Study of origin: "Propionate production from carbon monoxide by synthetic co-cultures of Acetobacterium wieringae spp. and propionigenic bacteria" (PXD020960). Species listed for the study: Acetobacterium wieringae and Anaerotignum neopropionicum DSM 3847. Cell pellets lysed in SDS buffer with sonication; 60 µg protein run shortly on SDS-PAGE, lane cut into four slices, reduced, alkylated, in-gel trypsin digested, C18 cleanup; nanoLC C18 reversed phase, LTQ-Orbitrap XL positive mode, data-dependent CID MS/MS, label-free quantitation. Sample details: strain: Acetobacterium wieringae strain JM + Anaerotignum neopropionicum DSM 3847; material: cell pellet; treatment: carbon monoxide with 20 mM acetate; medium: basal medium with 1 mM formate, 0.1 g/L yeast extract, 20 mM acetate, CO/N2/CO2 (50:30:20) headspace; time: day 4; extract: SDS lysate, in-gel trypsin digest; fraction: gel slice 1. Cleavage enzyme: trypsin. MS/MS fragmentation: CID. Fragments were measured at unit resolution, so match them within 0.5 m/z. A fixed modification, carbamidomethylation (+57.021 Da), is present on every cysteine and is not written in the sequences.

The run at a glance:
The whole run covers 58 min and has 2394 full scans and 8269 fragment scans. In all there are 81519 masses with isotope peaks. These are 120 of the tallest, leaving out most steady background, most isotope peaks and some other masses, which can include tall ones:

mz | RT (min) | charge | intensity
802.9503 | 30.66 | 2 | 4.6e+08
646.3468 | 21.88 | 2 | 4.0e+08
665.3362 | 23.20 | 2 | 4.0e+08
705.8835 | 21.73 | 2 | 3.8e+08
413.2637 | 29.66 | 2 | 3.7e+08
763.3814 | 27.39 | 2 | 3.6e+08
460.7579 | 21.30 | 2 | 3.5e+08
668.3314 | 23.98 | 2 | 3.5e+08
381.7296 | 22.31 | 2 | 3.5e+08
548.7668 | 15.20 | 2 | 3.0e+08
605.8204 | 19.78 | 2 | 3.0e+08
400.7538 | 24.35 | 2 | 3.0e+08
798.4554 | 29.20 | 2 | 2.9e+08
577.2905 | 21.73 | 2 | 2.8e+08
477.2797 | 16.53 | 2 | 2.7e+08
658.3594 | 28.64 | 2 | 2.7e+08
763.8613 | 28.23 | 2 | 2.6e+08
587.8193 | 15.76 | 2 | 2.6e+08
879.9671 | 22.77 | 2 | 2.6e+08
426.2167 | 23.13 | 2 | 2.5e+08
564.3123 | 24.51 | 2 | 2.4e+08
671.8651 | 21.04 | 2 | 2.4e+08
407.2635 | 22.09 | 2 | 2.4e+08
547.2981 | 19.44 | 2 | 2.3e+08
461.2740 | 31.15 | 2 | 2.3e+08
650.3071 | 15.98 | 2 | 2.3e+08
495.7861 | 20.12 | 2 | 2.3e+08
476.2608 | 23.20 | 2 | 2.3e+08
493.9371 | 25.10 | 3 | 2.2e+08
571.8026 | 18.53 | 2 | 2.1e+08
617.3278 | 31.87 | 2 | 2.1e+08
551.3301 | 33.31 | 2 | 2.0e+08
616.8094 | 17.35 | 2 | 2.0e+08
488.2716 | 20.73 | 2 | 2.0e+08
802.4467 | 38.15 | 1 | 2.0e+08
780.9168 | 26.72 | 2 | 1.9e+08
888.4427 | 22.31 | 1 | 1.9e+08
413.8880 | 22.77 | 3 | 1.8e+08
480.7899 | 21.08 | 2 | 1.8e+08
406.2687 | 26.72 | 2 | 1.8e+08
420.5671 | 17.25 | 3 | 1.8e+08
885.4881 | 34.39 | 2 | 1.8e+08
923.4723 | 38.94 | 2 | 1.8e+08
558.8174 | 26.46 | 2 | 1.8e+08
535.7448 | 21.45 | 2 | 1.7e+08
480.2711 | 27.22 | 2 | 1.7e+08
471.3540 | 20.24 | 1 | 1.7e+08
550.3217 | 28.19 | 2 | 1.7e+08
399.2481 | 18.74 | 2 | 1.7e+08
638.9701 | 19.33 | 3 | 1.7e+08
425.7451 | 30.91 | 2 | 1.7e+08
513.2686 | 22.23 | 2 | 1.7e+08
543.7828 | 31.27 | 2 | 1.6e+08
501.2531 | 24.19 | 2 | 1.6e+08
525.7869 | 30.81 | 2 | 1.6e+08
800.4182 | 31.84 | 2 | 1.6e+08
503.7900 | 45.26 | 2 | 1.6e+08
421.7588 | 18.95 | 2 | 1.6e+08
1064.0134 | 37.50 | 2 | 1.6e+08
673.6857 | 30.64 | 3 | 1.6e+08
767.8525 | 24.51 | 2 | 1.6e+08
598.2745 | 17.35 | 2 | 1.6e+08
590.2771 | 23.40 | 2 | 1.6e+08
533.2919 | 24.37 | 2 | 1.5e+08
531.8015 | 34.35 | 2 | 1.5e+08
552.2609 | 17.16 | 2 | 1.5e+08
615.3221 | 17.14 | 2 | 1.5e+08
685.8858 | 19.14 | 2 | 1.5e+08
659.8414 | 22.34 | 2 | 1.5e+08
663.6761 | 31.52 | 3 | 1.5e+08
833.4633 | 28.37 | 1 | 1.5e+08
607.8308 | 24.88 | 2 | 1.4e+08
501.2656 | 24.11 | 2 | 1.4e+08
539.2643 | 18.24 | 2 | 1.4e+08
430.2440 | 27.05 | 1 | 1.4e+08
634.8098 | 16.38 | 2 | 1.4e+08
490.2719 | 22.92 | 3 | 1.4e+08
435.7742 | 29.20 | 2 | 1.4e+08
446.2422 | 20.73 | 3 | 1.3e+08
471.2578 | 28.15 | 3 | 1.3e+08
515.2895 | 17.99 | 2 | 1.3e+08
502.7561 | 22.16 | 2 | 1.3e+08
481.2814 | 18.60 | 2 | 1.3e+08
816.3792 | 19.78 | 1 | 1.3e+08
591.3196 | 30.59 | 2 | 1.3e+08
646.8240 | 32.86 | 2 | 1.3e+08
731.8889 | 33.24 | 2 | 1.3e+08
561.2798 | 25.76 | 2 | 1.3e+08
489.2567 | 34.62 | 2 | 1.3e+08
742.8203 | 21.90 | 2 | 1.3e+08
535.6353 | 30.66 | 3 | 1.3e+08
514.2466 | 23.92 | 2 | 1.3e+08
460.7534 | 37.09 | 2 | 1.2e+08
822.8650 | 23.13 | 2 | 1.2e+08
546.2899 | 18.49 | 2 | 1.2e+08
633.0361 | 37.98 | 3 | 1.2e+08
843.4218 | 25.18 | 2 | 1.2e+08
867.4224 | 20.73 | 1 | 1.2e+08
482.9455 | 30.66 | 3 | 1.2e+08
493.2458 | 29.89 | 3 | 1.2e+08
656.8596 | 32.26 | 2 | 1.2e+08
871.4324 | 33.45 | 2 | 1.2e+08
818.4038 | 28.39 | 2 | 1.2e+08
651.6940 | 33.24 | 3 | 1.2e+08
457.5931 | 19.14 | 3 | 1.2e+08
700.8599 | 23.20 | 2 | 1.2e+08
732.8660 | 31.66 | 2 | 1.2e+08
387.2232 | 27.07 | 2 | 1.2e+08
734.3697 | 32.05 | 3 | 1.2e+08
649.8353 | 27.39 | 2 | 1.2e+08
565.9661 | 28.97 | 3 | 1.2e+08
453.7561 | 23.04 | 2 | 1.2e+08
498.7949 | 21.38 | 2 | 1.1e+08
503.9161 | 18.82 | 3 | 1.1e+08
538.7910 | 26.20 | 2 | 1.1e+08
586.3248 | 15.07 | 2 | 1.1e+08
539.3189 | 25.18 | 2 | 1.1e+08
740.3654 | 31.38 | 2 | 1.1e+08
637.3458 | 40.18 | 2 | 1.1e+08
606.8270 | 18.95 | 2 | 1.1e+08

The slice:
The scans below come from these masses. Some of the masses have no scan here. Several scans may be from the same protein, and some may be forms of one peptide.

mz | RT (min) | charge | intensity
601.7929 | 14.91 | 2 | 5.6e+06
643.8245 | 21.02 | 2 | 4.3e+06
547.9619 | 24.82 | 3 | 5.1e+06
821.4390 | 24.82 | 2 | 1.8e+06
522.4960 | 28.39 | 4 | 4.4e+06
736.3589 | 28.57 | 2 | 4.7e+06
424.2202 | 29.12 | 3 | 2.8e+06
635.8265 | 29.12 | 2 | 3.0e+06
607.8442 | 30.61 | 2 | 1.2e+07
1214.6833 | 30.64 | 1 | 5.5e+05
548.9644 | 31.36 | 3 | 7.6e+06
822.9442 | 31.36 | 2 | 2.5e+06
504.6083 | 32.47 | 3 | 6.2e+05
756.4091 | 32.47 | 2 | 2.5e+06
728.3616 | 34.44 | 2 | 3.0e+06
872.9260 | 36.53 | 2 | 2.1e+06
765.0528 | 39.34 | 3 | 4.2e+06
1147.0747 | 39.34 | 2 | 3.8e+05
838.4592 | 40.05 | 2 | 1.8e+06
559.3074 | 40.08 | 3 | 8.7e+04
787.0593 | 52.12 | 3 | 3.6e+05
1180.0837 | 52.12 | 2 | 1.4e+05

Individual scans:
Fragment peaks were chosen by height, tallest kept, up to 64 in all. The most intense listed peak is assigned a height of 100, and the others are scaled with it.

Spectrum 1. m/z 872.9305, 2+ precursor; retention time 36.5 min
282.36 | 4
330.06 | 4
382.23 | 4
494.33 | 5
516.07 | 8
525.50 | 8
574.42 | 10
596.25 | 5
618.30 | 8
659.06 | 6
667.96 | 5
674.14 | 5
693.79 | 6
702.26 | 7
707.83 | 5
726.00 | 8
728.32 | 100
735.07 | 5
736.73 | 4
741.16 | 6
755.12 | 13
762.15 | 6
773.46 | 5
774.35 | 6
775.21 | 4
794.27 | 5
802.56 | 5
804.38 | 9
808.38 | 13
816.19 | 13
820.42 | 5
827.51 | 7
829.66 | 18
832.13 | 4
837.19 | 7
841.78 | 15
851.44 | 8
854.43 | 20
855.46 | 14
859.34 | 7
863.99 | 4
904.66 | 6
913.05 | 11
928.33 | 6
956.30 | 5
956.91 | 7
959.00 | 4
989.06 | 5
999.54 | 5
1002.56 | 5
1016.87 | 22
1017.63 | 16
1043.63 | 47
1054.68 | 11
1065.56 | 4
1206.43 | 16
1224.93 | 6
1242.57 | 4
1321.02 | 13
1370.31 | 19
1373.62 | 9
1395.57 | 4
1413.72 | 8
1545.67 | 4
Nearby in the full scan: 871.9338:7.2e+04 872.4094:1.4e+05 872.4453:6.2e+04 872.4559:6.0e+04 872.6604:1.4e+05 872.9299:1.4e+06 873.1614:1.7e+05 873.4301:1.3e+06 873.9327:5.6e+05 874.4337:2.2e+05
Proposed peptides:
1. LYFDYSDLPQQDLK | 0.99
Source protein: Peptidase M16 (FXB42_00345, A0A5D0WW53)
Peak identities: 702.26 = b5 | 726.00 = y12-H2O^2+ | 728.32 = y6 | 735.07 = y12^2+ | 816.19 = y13^2+ | 841.78 = y7 | 863.99 = parent-H2O^2+ | 999.54 = b8-H2O | 1043.63 = y9 | 1206.43 = y10 | 1242.57 = b10

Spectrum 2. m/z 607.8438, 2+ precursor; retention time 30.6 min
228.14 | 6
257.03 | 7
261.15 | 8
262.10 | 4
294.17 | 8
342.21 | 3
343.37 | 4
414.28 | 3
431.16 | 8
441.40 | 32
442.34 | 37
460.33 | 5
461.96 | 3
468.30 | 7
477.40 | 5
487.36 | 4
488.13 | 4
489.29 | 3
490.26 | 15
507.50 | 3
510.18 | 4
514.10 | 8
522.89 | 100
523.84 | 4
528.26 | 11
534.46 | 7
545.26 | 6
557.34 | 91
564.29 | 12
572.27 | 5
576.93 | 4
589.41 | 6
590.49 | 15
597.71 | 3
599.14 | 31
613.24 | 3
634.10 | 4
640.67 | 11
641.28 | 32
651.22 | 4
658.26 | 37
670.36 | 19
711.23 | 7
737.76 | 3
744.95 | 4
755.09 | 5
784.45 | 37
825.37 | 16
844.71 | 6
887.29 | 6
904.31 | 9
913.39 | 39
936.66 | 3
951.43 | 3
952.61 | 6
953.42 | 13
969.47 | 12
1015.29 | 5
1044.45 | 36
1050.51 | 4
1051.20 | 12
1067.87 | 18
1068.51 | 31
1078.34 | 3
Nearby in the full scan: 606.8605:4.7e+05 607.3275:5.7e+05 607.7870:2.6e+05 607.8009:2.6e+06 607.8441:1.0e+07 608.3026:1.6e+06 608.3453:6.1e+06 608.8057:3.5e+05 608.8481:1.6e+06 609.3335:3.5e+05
Proposed peptides:
1. AVMENIPTLVK | 0.99
Source protein: Peptidase M16 (FXB42_00345, A0A5D0WW53)
Peak identities: 228.14 = y2-H2O | 342.21 = y3-NH3 | 431.16 = b4 | 460.33 = y4 | 522.89 = y9^2+ | 528.26 = b5-NH3 | 545.26 = b5 | 557.34 = y5 | 572.27 = y10^2+ | 599.14 = parent-H2O^2+ | 641.28 = b6-NH3 | 658.26 = b6 | 670.36 = y6 | 784.45 = y7 | 913.39 = y8 | 951.43 = b9-H2O | 969.47 = b9 | 1044.45 = y9 | 1050.51 = b10-H2O | 1068.51 = b10

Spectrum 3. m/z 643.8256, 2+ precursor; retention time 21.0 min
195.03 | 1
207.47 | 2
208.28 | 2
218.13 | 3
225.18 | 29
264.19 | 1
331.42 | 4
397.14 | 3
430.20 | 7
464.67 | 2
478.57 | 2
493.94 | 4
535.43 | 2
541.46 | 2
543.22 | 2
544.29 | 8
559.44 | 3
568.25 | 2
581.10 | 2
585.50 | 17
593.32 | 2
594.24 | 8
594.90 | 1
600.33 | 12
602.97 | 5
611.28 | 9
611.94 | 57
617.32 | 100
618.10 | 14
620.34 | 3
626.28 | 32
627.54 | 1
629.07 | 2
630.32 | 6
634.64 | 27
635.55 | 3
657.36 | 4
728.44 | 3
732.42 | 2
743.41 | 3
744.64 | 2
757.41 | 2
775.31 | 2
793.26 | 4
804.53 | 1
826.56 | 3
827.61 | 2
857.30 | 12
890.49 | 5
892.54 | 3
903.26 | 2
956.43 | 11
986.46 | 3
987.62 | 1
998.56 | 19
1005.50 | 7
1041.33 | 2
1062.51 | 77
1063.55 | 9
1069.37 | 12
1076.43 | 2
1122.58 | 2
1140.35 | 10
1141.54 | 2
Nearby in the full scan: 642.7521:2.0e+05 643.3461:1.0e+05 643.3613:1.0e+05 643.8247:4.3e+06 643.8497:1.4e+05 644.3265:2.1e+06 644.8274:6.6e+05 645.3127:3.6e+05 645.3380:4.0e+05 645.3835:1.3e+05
Proposed peptides:
1. SHGDM[+15.9949]IAEVLAK | 0.99
Source protein: Peptidase M16 (FXB42_00345, A0A5D0WW53)
Peak identities: 218.13 = y2 | 225.18 = b2 | 331.42 = y3 | 397.14 = b4 | 430.20 = y4 | 544.29 = b5 | 559.44 = y5 | 600.33 = y11^2+ | 630.32 = y6 | 634.64 = parent-H2O^2+ | 657.36 = b6 | 728.44 = b7 | 743.41 = y7 | 857.30 = b8 | 890.49 = y8 | 956.43 = b9 | 1005.50 = y9 | 1062.51 = y10 | 1063.55 = y10 isotope | 1069.37 = b10 | 1140.35 = b11 | 1141.54 = b11 isotope

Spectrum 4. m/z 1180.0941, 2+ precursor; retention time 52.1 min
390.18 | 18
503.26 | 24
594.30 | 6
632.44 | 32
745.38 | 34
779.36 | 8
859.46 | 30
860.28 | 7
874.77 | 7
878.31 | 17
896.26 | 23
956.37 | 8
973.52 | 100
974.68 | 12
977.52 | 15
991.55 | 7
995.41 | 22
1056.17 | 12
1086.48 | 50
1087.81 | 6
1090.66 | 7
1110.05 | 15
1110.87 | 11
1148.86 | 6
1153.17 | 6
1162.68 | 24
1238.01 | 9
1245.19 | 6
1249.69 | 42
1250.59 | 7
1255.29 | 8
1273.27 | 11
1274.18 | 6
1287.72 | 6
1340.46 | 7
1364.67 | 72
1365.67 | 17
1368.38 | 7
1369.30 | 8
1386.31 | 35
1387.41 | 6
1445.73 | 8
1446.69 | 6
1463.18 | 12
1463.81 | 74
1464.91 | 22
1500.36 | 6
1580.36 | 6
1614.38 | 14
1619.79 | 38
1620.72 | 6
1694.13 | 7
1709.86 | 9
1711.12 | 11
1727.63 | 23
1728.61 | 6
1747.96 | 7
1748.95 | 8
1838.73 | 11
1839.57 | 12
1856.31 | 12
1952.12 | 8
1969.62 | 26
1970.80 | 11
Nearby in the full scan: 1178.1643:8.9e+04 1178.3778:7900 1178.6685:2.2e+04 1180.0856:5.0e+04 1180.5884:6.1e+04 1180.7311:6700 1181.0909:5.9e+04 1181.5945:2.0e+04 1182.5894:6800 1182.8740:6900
Proposed peptides:
1. TFEAYQGVVDYINNLELSQR | 0.90
Source protein: Peptidase M16 (FXB42_00345, A0A5D0WW53)
Peak identities: 390.18 = y3 | 503.26 = y4 | 594.30 = b5-H2O | 632.44 = y5 | 745.38 = y6 | 779.36 = b7-H2O | 859.46 = y7 | 860.28 = y7 isotope | 878.31 = b8-H2O | 896.26 = b8 | 956.37 = y8-NH3 or y16^2+ | 973.52 = y8 | 974.68 = y8 isotope | 977.52 = b9-H2O | 991.55 = y17^2+ | 995.41 = b9 | 1056.17 = y18^2+ | 1086.48 = y9 | 1249.69 = y10 | 1250.59 = y10 isotope | 1364.67 = y11 | 1365.67 = y11 isotope | 1445.73 = y12-H2O | 1463.81 = y12 | 1464.91 = y12 isotope | 1619.79 = y14 | 1620.72 = y14 isotope | 1709.86 = b15-H2O | 1727.63 = b15 | 1728.61 = b15 isotope | 1747.96 = y15 | 1748.95 = y15 isotope | 1838.73 = b16-H2O | 1839.57 = b16-H2O isotope

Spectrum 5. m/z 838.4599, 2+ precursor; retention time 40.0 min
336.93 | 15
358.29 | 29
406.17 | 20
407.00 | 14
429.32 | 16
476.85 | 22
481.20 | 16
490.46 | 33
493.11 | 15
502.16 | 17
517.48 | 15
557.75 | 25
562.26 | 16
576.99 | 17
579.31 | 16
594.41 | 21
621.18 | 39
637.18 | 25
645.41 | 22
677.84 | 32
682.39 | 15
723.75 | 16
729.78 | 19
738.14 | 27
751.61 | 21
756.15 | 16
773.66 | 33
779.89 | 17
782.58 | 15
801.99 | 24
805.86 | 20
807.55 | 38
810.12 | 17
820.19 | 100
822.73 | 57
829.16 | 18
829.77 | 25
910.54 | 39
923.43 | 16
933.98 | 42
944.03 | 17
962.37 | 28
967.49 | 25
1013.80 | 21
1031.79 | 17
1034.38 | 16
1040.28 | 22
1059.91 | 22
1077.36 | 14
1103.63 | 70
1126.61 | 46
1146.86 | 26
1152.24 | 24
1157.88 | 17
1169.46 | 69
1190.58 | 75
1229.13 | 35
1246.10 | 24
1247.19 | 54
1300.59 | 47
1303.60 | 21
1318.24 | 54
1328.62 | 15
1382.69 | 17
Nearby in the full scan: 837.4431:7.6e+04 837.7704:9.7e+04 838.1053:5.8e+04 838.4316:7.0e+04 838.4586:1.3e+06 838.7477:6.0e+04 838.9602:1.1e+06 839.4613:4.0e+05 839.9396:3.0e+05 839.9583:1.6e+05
Proposed peptides:
1. TVTALSPYIMGLAPNK | 0.90
Source protein: Peptidase M16 (FXB42_00345, A0A5D0WW53)
Peak identities: 358.29 = y3 | 429.32 = y4 | 1077.36 = b10 | 1103.63 = y10 | 1190.58 = y11 | 1300.59 = b13-H2O | 1303.60 = y12

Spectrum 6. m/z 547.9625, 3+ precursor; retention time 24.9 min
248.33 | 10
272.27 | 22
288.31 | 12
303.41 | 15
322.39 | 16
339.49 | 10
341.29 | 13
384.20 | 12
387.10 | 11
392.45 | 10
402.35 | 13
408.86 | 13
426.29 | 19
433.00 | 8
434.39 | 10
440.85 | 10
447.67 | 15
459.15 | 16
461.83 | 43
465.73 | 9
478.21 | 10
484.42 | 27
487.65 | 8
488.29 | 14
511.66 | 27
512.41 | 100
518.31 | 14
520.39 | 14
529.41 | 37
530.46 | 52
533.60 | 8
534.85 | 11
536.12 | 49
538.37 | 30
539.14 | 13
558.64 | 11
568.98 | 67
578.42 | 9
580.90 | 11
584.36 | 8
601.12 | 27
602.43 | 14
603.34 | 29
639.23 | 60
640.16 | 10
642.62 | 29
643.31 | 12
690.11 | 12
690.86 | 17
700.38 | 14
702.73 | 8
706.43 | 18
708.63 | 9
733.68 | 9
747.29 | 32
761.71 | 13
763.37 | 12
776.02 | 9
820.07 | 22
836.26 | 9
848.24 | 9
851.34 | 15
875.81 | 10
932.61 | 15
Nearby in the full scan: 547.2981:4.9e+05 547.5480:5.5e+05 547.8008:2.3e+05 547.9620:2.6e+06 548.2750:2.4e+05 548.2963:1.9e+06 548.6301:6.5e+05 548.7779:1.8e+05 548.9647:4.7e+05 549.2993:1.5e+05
Proposed peptides:
1. ETQFLTAGHVVGVQR | 0.99
Source protein: Peptidase M16 (FXB42_00345, A0A5D0WW53)
Peak identities: 384.20 = y3-H2O | 402.35 = y3 | 426.29 = y8^2+ | 459.15 = y4 | 461.83 = y9^2+ | 512.41 = y10^2+ | 568.98 = y11^2+ | 639.23 = y6-H2O | 640.16 = y6-H2O isotope | 642.62 = y12^2+ | 706.43 = y13^2+ | 848.24 = b8 | 851.34 = y8

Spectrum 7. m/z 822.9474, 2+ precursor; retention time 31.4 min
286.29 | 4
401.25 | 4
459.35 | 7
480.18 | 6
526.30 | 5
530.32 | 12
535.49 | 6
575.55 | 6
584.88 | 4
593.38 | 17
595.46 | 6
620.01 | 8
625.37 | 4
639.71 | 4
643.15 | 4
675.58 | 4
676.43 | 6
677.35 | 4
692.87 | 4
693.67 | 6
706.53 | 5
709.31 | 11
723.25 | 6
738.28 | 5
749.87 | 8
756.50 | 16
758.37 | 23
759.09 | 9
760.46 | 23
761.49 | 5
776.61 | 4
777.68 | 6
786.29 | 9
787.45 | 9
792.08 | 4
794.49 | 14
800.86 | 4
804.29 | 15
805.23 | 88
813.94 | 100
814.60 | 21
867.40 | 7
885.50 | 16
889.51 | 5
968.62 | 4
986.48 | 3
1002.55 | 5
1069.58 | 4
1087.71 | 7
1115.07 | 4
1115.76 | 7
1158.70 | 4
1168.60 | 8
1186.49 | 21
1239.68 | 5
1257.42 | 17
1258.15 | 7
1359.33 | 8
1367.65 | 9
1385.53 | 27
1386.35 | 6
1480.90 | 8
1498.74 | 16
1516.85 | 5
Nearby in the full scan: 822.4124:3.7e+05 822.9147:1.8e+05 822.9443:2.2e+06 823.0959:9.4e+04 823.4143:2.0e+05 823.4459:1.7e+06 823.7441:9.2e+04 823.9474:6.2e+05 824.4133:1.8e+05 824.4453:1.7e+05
Proposed peptides:
1. ERDEILETTVAQLK | 0.99
Source protein: Peptidase M16 (FXB42_00345, A0A5D0WW53)
Peak identities: 286.29 = b2 | 401.25 = b3 | 459.35 = y4 | 530.32 = b4 | 625.37 = b5-H2O | 643.15 = b5 | 738.28 = b6-H2O | 756.50 = b6 | 758.37 = y13^2+ | 760.46 = y7 | 761.49 = y7 isotope | 813.94 = parent-H2O^2+ | 867.40 = b7-H2O | 885.50 = b7 | 889.51 = y8 | 968.62 = b8-H2O | 986.48 = b8 | 1002.55 = y9 | 1069.58 = b9-H2O | 1115.76 = y10 | 1168.60 = b10-H2O | 1186.49 = b10 | 1239.68 = b11-H2O | 1257.42 = b11 | 1367.65 = b12-H2O | 1385.53 = b12 | 1386.35 = b12 isotope | 1480.90 = b13-H2O | 1498.74 = b13

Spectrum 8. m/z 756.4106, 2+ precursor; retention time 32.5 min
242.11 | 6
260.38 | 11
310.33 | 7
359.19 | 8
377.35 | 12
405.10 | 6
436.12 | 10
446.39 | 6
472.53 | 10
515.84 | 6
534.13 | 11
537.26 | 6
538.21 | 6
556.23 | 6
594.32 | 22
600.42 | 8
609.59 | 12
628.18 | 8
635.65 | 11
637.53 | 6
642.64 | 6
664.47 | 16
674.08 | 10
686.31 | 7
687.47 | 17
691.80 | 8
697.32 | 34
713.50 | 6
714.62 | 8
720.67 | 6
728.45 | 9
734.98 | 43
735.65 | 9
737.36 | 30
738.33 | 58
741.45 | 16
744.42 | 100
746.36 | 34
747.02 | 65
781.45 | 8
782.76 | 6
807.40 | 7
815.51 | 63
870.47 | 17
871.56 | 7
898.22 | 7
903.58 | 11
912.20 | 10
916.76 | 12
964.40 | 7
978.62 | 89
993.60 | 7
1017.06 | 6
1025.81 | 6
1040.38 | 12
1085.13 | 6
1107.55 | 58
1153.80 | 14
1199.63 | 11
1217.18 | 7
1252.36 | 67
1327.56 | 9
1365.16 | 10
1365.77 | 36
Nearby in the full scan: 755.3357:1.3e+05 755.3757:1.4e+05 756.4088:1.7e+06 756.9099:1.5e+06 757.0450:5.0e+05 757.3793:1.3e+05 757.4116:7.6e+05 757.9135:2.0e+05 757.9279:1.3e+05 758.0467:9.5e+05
Proposed peptides:
1. ALGYEYAGSQLVLK | 0.99
Source protein: Peptidase M16 (FXB42_00345, A0A5D0WW53)
Peak identities: 260.38 = y2 | 359.19 = y3 | 377.35 = a4 | 405.10 = b4 | 472.53 = y4 | 534.13 = b5 | 600.42 = y5 | 664.47 = y12^2+ | 687.47 = y6 | 697.32 = b6 | 744.42 = y7 | 747.02 = parent-H2O^2+ | 807.40 = b8-H2O | 815.51 = y8 | 912.20 = b9 | 978.62 = y9 | 1040.38 = b10 | 1107.55 = y10 | 1153.80 = b11 | 1327.56 = y12 | 1365.77 = b13

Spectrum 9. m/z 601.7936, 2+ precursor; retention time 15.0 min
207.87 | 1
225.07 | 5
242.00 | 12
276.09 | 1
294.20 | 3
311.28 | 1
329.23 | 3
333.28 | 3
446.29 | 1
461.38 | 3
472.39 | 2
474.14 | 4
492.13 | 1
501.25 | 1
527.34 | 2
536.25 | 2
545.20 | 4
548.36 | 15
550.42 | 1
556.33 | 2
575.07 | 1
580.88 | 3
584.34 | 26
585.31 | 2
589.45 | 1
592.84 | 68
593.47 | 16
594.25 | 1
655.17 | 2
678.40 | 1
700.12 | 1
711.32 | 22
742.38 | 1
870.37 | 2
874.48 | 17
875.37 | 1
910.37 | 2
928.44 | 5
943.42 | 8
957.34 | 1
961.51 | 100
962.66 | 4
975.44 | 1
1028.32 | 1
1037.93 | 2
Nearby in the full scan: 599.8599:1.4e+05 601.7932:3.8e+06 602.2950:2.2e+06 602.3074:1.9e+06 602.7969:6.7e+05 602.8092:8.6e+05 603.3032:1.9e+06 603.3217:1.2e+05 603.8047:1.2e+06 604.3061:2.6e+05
Proposed peptides:
1. LQSYYSQSAR | 0.99
Source protein: Peptidase M16 (FXB42_00345, A0A5D0WW53)
Peak identities: 225.07 = b2-NH3 | 329.23 = b3 | 333.28 = y3 | 461.38 = y4 | 472.39 = y8-H2O^2+ | 545.20 = y9^2+ | 548.36 = y5 | 592.84 = parent-H2O^2+ | 711.32 = y6 | 742.38 = b6 | 870.37 = b7 | 874.48 = y7 | 875.37 = y7 isotope | 943.42 = y8-H2O | 961.51 = y8 | 962.66 = y8 isotope

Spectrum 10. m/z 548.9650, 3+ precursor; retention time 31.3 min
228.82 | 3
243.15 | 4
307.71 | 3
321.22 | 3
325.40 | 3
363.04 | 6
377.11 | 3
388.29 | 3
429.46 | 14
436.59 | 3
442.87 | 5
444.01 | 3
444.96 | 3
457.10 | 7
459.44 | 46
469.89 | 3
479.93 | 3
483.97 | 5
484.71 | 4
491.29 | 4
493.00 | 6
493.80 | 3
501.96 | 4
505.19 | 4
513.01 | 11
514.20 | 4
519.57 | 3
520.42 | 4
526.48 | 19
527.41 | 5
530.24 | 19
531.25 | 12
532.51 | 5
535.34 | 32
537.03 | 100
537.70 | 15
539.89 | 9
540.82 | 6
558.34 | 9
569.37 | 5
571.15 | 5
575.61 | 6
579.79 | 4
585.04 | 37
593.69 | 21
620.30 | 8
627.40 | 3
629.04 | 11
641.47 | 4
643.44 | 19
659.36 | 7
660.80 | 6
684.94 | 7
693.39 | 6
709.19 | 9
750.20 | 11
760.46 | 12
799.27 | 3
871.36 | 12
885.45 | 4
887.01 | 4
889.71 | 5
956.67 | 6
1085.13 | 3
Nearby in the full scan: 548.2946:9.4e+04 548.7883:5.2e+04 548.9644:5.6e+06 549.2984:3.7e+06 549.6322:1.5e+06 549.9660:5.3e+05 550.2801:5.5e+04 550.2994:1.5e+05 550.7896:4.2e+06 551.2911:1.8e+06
The same neutral mass as scan 7, in a different charge state and at about the same time. Shared peaks include that scan's b4, b5, b7, y4 and y7.
Proposed peptides:
1. ERDEILETTVAQLK | 0.99
Source protein: Peptidase M16 (FXB42_00345, A0A5D0WW53)
Peak identities: 243.15 = y2-NH3 | 388.29 = y3 | 459.44 = y4 | 501.96 = y9^2+ | 530.24 = b4 | 535.34 = b9-H2O^2+ | 558.34 = y5 | 585.04 = b10-H2O^2+ | 593.69 = b10^2+ | 620.30 = b11-H2O^2+ | 641.47 = y6-H2O | 643.44 = b5 | 659.36 = y6 | 693.39 = b12^2+ | 750.20 = b13^2+ or y13-NH3^2+ | 760.46 = y7 | 885.45 = b7

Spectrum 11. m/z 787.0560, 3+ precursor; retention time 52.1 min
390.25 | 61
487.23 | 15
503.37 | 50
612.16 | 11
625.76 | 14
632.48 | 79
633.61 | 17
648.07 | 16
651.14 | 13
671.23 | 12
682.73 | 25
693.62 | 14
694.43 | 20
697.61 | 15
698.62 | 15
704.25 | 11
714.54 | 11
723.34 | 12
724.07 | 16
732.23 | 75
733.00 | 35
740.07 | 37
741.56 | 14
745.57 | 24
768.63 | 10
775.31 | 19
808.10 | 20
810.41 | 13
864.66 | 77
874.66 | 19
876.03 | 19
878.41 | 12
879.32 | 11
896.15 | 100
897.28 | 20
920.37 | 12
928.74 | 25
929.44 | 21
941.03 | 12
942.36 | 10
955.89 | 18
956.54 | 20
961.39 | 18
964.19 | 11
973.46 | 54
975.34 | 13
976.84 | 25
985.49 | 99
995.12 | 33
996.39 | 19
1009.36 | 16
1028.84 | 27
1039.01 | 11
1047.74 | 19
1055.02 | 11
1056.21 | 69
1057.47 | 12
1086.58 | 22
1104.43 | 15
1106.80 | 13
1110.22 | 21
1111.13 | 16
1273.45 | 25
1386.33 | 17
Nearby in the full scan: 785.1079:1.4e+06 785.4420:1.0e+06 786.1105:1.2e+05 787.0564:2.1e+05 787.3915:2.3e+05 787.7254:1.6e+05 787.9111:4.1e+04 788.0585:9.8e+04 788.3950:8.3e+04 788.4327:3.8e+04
The same neutral mass as scan 4, in a different charge state and at about the same time. The peaks in common include that scan's b8, y3, y4, y5, y6, y8, y9 and y18^2+.
Proposed peptides:
1. TFEAYQGVVDYINNLELSQR | 0.99
Source protein: Peptidase M16 (FXB42_00345, A0A5D0WW53)
Peak identities: 390.25 = y3 | 487.23 = y8^2+ | 503.37 = y4 | 612.16 = b5 | 625.76 = y10^2+ | 632.48 = y5 | 633.61 = y5 isotope | 682.73 = y11^2+ | 723.34 = b6-NH3 or y12-H2O^2+ | 732.23 = y12^2+ | 740.07 = b6 | 745.57 = y6 | 808.10 = b14^2+ | 810.41 = y14^2+ | 864.66 = b15^2+ | 874.66 = y15^2+ | 878.41 = b8-H2O | 896.15 = b8 | 897.28 = b8 isotope | 955.89 = y16^2+ | 973.46 = y8 | 985.49 = b17^2+ | 1028.84 = b18^2+ | 1056.21 = y18^2+ | 1086.58 = y9 | 1273.45 = b11

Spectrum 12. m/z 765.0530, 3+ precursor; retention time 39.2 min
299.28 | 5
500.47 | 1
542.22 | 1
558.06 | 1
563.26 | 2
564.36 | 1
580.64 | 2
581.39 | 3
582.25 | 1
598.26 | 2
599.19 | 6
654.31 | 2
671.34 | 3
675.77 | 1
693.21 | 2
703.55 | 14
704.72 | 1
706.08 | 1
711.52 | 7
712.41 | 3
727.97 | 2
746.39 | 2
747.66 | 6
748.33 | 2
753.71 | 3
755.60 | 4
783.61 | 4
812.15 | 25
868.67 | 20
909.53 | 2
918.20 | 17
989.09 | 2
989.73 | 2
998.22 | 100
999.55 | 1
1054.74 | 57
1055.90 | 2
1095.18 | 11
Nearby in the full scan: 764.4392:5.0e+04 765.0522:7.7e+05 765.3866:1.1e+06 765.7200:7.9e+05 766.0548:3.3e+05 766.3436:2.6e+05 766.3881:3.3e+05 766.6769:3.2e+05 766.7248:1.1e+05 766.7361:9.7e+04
Proposed peptides:
1. NAICVLGSEEAINEEKELFK | 0.90
Source protein: Peptidase M16 (FXB42_00345, A0A5D0WW53)
Peak identities: 299.28 = b3 | 654.31 = b6-NH3 | 671.34 = b6 | 703.55 = y18^3+ | 783.61 = y13^2+ | 812.15 = y14^2+ | 868.67 = y15^2+ | 918.20 = y16^2+ | 998.22 = y17^2+ | 1054.74 = y18^2+

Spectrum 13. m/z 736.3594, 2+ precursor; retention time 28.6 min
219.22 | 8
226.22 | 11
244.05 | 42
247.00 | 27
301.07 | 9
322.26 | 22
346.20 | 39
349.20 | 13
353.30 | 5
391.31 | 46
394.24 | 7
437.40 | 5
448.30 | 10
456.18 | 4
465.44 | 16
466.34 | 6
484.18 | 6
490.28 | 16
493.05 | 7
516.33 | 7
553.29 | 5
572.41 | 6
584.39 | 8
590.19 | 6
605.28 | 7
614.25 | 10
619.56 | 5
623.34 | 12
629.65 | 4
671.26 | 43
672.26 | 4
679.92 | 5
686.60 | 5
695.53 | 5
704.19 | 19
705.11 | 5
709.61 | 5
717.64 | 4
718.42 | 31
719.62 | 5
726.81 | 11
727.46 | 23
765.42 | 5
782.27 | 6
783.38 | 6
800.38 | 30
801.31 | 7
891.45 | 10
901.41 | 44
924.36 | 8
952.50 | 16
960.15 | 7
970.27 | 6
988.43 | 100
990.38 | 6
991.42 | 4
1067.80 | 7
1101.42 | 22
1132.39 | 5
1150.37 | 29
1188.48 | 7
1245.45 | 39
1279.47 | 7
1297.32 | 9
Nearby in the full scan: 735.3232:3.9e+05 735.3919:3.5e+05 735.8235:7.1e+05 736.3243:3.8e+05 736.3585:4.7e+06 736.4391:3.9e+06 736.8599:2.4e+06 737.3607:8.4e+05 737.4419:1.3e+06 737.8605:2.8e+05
Proposed peptides:
1. LLGSLSTESM[+15.9949]DFR | 0.99
Source protein: Peptidase M16 (FXB42_00345, A0A5D0WW53)
Peak identities: 322.26 = y2 | 353.30 = b4-H2O | 437.40 = y3 | 456.18 = a5 | 484.18 = b5 | 553.29 = b6-H2O | 584.39 = y4 | 614.25 = y11-H2O^2+ | 623.34 = y11^2+ | 671.26 = y5 | 679.92 = y12^2+ | 727.46 = parent-H2O^2+ | 782.27 = y6-H2O | 800.38 = y6 | 901.41 = y7 | 970.27 = y8-H2O | 988.43 = y8 | 1101.42 = y9 | 1132.39 = b11-H2O | 1150.37 = b11 | 1188.48 = y10 | 1245.45 = y11 | 1279.47 = b12-H2O

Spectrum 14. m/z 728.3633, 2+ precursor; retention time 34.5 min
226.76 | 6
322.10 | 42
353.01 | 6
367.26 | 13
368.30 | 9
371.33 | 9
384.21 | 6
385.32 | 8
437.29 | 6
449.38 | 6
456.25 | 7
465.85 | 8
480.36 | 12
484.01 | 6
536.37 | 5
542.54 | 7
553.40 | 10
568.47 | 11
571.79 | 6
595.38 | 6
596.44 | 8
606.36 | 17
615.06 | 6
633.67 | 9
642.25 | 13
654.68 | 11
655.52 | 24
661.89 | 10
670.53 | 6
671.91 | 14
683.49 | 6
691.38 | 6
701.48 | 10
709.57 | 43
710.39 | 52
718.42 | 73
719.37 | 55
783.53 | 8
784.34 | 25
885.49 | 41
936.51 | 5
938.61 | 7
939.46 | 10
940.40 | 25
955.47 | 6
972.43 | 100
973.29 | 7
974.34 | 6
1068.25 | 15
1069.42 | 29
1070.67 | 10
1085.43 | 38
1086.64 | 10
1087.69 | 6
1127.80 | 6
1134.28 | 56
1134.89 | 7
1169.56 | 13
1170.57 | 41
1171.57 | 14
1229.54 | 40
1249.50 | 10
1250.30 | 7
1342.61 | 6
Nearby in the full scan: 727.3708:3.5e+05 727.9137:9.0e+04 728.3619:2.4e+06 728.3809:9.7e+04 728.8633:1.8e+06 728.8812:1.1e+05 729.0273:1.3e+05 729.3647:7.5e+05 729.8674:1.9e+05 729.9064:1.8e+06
Compared with scan 13, the neutral mass is about 15.99 Da lighter. Recurring here: scan 13's y2 and y3. Moved by the same mass: scan 13's b11 to 1134.28, y4 to 568.47, y5 to 655.52, y6 to 784.34, y7 to 885.49.
Proposed peptides:
1. LLGSLSTESMDFR | 0.99
Source protein: Peptidase M16 (FXB42_00345, A0A5D0WW53)
Peak identities: 322.10 = y2 | 371.33 = b4 | 437.29 = y3 | 456.25 = a5 | 553.40 = b6-H2O | 568.47 = y4 | 606.36 = y11-H2O^2+ | 655.52 = y5 | 671.91 = y12^2+ | 783.53 = b8-H2O | 784.34 = y6 | 885.49 = y7 | 955.47 = y8-NH3 | 972.43 = y8 | 973.29 = y8 isotope | 1085.43 = y9 | 1134.28 = b11 | 1229.54 = y11 | 1342.61 = y12

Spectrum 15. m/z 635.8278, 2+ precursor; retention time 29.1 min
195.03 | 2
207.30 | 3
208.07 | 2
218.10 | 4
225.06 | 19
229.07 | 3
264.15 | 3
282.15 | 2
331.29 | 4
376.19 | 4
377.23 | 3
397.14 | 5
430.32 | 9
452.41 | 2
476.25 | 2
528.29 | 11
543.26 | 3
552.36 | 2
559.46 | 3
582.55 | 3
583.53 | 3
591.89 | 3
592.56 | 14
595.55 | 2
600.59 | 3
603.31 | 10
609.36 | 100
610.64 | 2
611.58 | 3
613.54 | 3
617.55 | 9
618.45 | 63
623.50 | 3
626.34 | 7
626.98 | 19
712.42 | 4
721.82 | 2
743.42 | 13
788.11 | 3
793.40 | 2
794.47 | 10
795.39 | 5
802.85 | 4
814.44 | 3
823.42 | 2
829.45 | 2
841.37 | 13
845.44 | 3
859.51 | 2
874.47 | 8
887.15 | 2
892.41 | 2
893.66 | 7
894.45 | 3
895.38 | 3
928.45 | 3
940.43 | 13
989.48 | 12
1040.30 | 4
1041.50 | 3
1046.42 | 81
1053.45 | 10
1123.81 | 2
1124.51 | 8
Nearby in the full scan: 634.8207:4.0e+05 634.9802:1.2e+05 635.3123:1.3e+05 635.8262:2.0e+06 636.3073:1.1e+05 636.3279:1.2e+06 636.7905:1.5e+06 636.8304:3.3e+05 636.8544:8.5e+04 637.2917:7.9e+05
Against scan 3, the neutral mass is about 16.00 Da lighter. The peaks in common include scan 3's b2, b4, y2, y3, y4, y5 and y7. Moved by the same mass: that scan's b5 to 528.29, b7 to 712.42, b8 to 841.37, b9 to 940.43, b10 to 1053.45.
Proposed peptides:
1. SHGDMIAEVLAK | 0.99
Source protein: Peptidase M16 (FXB42_00345, A0A5D0WW53)
Peak identities: 218.10 = y2 | 225.06 = b2 | 264.15 = b3-H2O | 282.15 = b3 | 331.29 = y3 | 397.14 = b4 | 430.32 = y4 | 528.29 = b5 | 559.46 = y5 | 592.56 = y11^2+ | 626.98 = parent-H2O^2+ | 712.42 = b7 | 743.42 = y7 | 841.37 = b8 | 874.47 = y8 | 940.43 = b9 | 989.48 = y9 | 1046.42 = y10 | 1053.45 = b10 | 1124.51 = b11

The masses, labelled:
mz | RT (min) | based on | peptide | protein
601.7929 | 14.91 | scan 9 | LQSYYSQSAR | Peptidase M16 (A0A5D0WW53)
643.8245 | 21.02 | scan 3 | SHGDM[+15.9949]IAEVLAK | Peptidase M16 (A0A5D0WW53)
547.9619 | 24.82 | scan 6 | ETQFLTAGHVVGVQR | Peptidase M16 (A0A5D0WW53)
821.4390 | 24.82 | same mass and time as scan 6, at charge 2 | ETQFLTAGHVVGVQR | Peptidase M16 (A0A5D0WW53)
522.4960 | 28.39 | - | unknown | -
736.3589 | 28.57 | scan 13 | LLGSLSTESM[+15.9949]DFR | Peptidase M16 (A0A5D0WW53)
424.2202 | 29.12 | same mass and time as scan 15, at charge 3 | SHGDMIAEVLAK | Peptidase M16 (A0A5D0WW53)
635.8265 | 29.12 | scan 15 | SHGDMIAEVLAK | Peptidase M16 (A0A5D0WW53)
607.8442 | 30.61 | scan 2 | AVMENIPTLVK | Peptidase M16 (A0A5D0WW53)
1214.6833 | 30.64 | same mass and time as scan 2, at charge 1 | AVMENIPTLVK | Peptidase M16 (A0A5D0WW53)
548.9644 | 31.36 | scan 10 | ERDEILETTVAQLK | Peptidase M16 (A0A5D0WW53)
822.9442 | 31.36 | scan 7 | ERDEILETTVAQLK | Peptidase M16 (A0A5D0WW53)
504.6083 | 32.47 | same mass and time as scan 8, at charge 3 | ALGYEYAGSQLVLK | Peptidase M16 (A0A5D0WW53)
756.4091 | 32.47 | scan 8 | ALGYEYAGSQLVLK | Peptidase M16 (A0A5D0WW53)
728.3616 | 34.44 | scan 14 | LLGSLSTESMDFR | Peptidase M16 (A0A5D0WW53)
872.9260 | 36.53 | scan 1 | LYFDYSDLPQQDLK | Peptidase M16 (A0A5D0WW53)
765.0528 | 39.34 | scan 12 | NAICVLGSEEAINEEKELFK | Peptidase M16 (A0A5D0WW53)
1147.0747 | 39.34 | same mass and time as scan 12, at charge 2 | NAICVLGSEEAINEEKELFK | Peptidase M16 (A0A5D0WW53)
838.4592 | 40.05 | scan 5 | TVTALSPYIMGLAPNK | Peptidase M16 (A0A5D0WW53)
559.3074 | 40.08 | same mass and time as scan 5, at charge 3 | TVTALSPYIMGLAPNK | Peptidase M16 (A0A5D0WW53)
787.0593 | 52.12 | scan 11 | TFEAYQGVVDYINNLELSQR | Peptidase M16 (A0A5D0WW53)
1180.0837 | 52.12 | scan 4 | TFEAYQGVVDYINNLELSQR | Peptidase M16 (A0A5D0WW53)

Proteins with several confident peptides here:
- Scans 1, 2, 3, 4, 5, 6, 7, 8, 9, 10, 11, 12, 13, 14 and 15: 11 peptides of Peptidase M16 (FXB42_00345, A0A5D0WW53). These scans cover residues 558-571, 579-591, 630-640, 669-693, 752-767, 801-814, 858-877 and 919-964 of its 970 residues.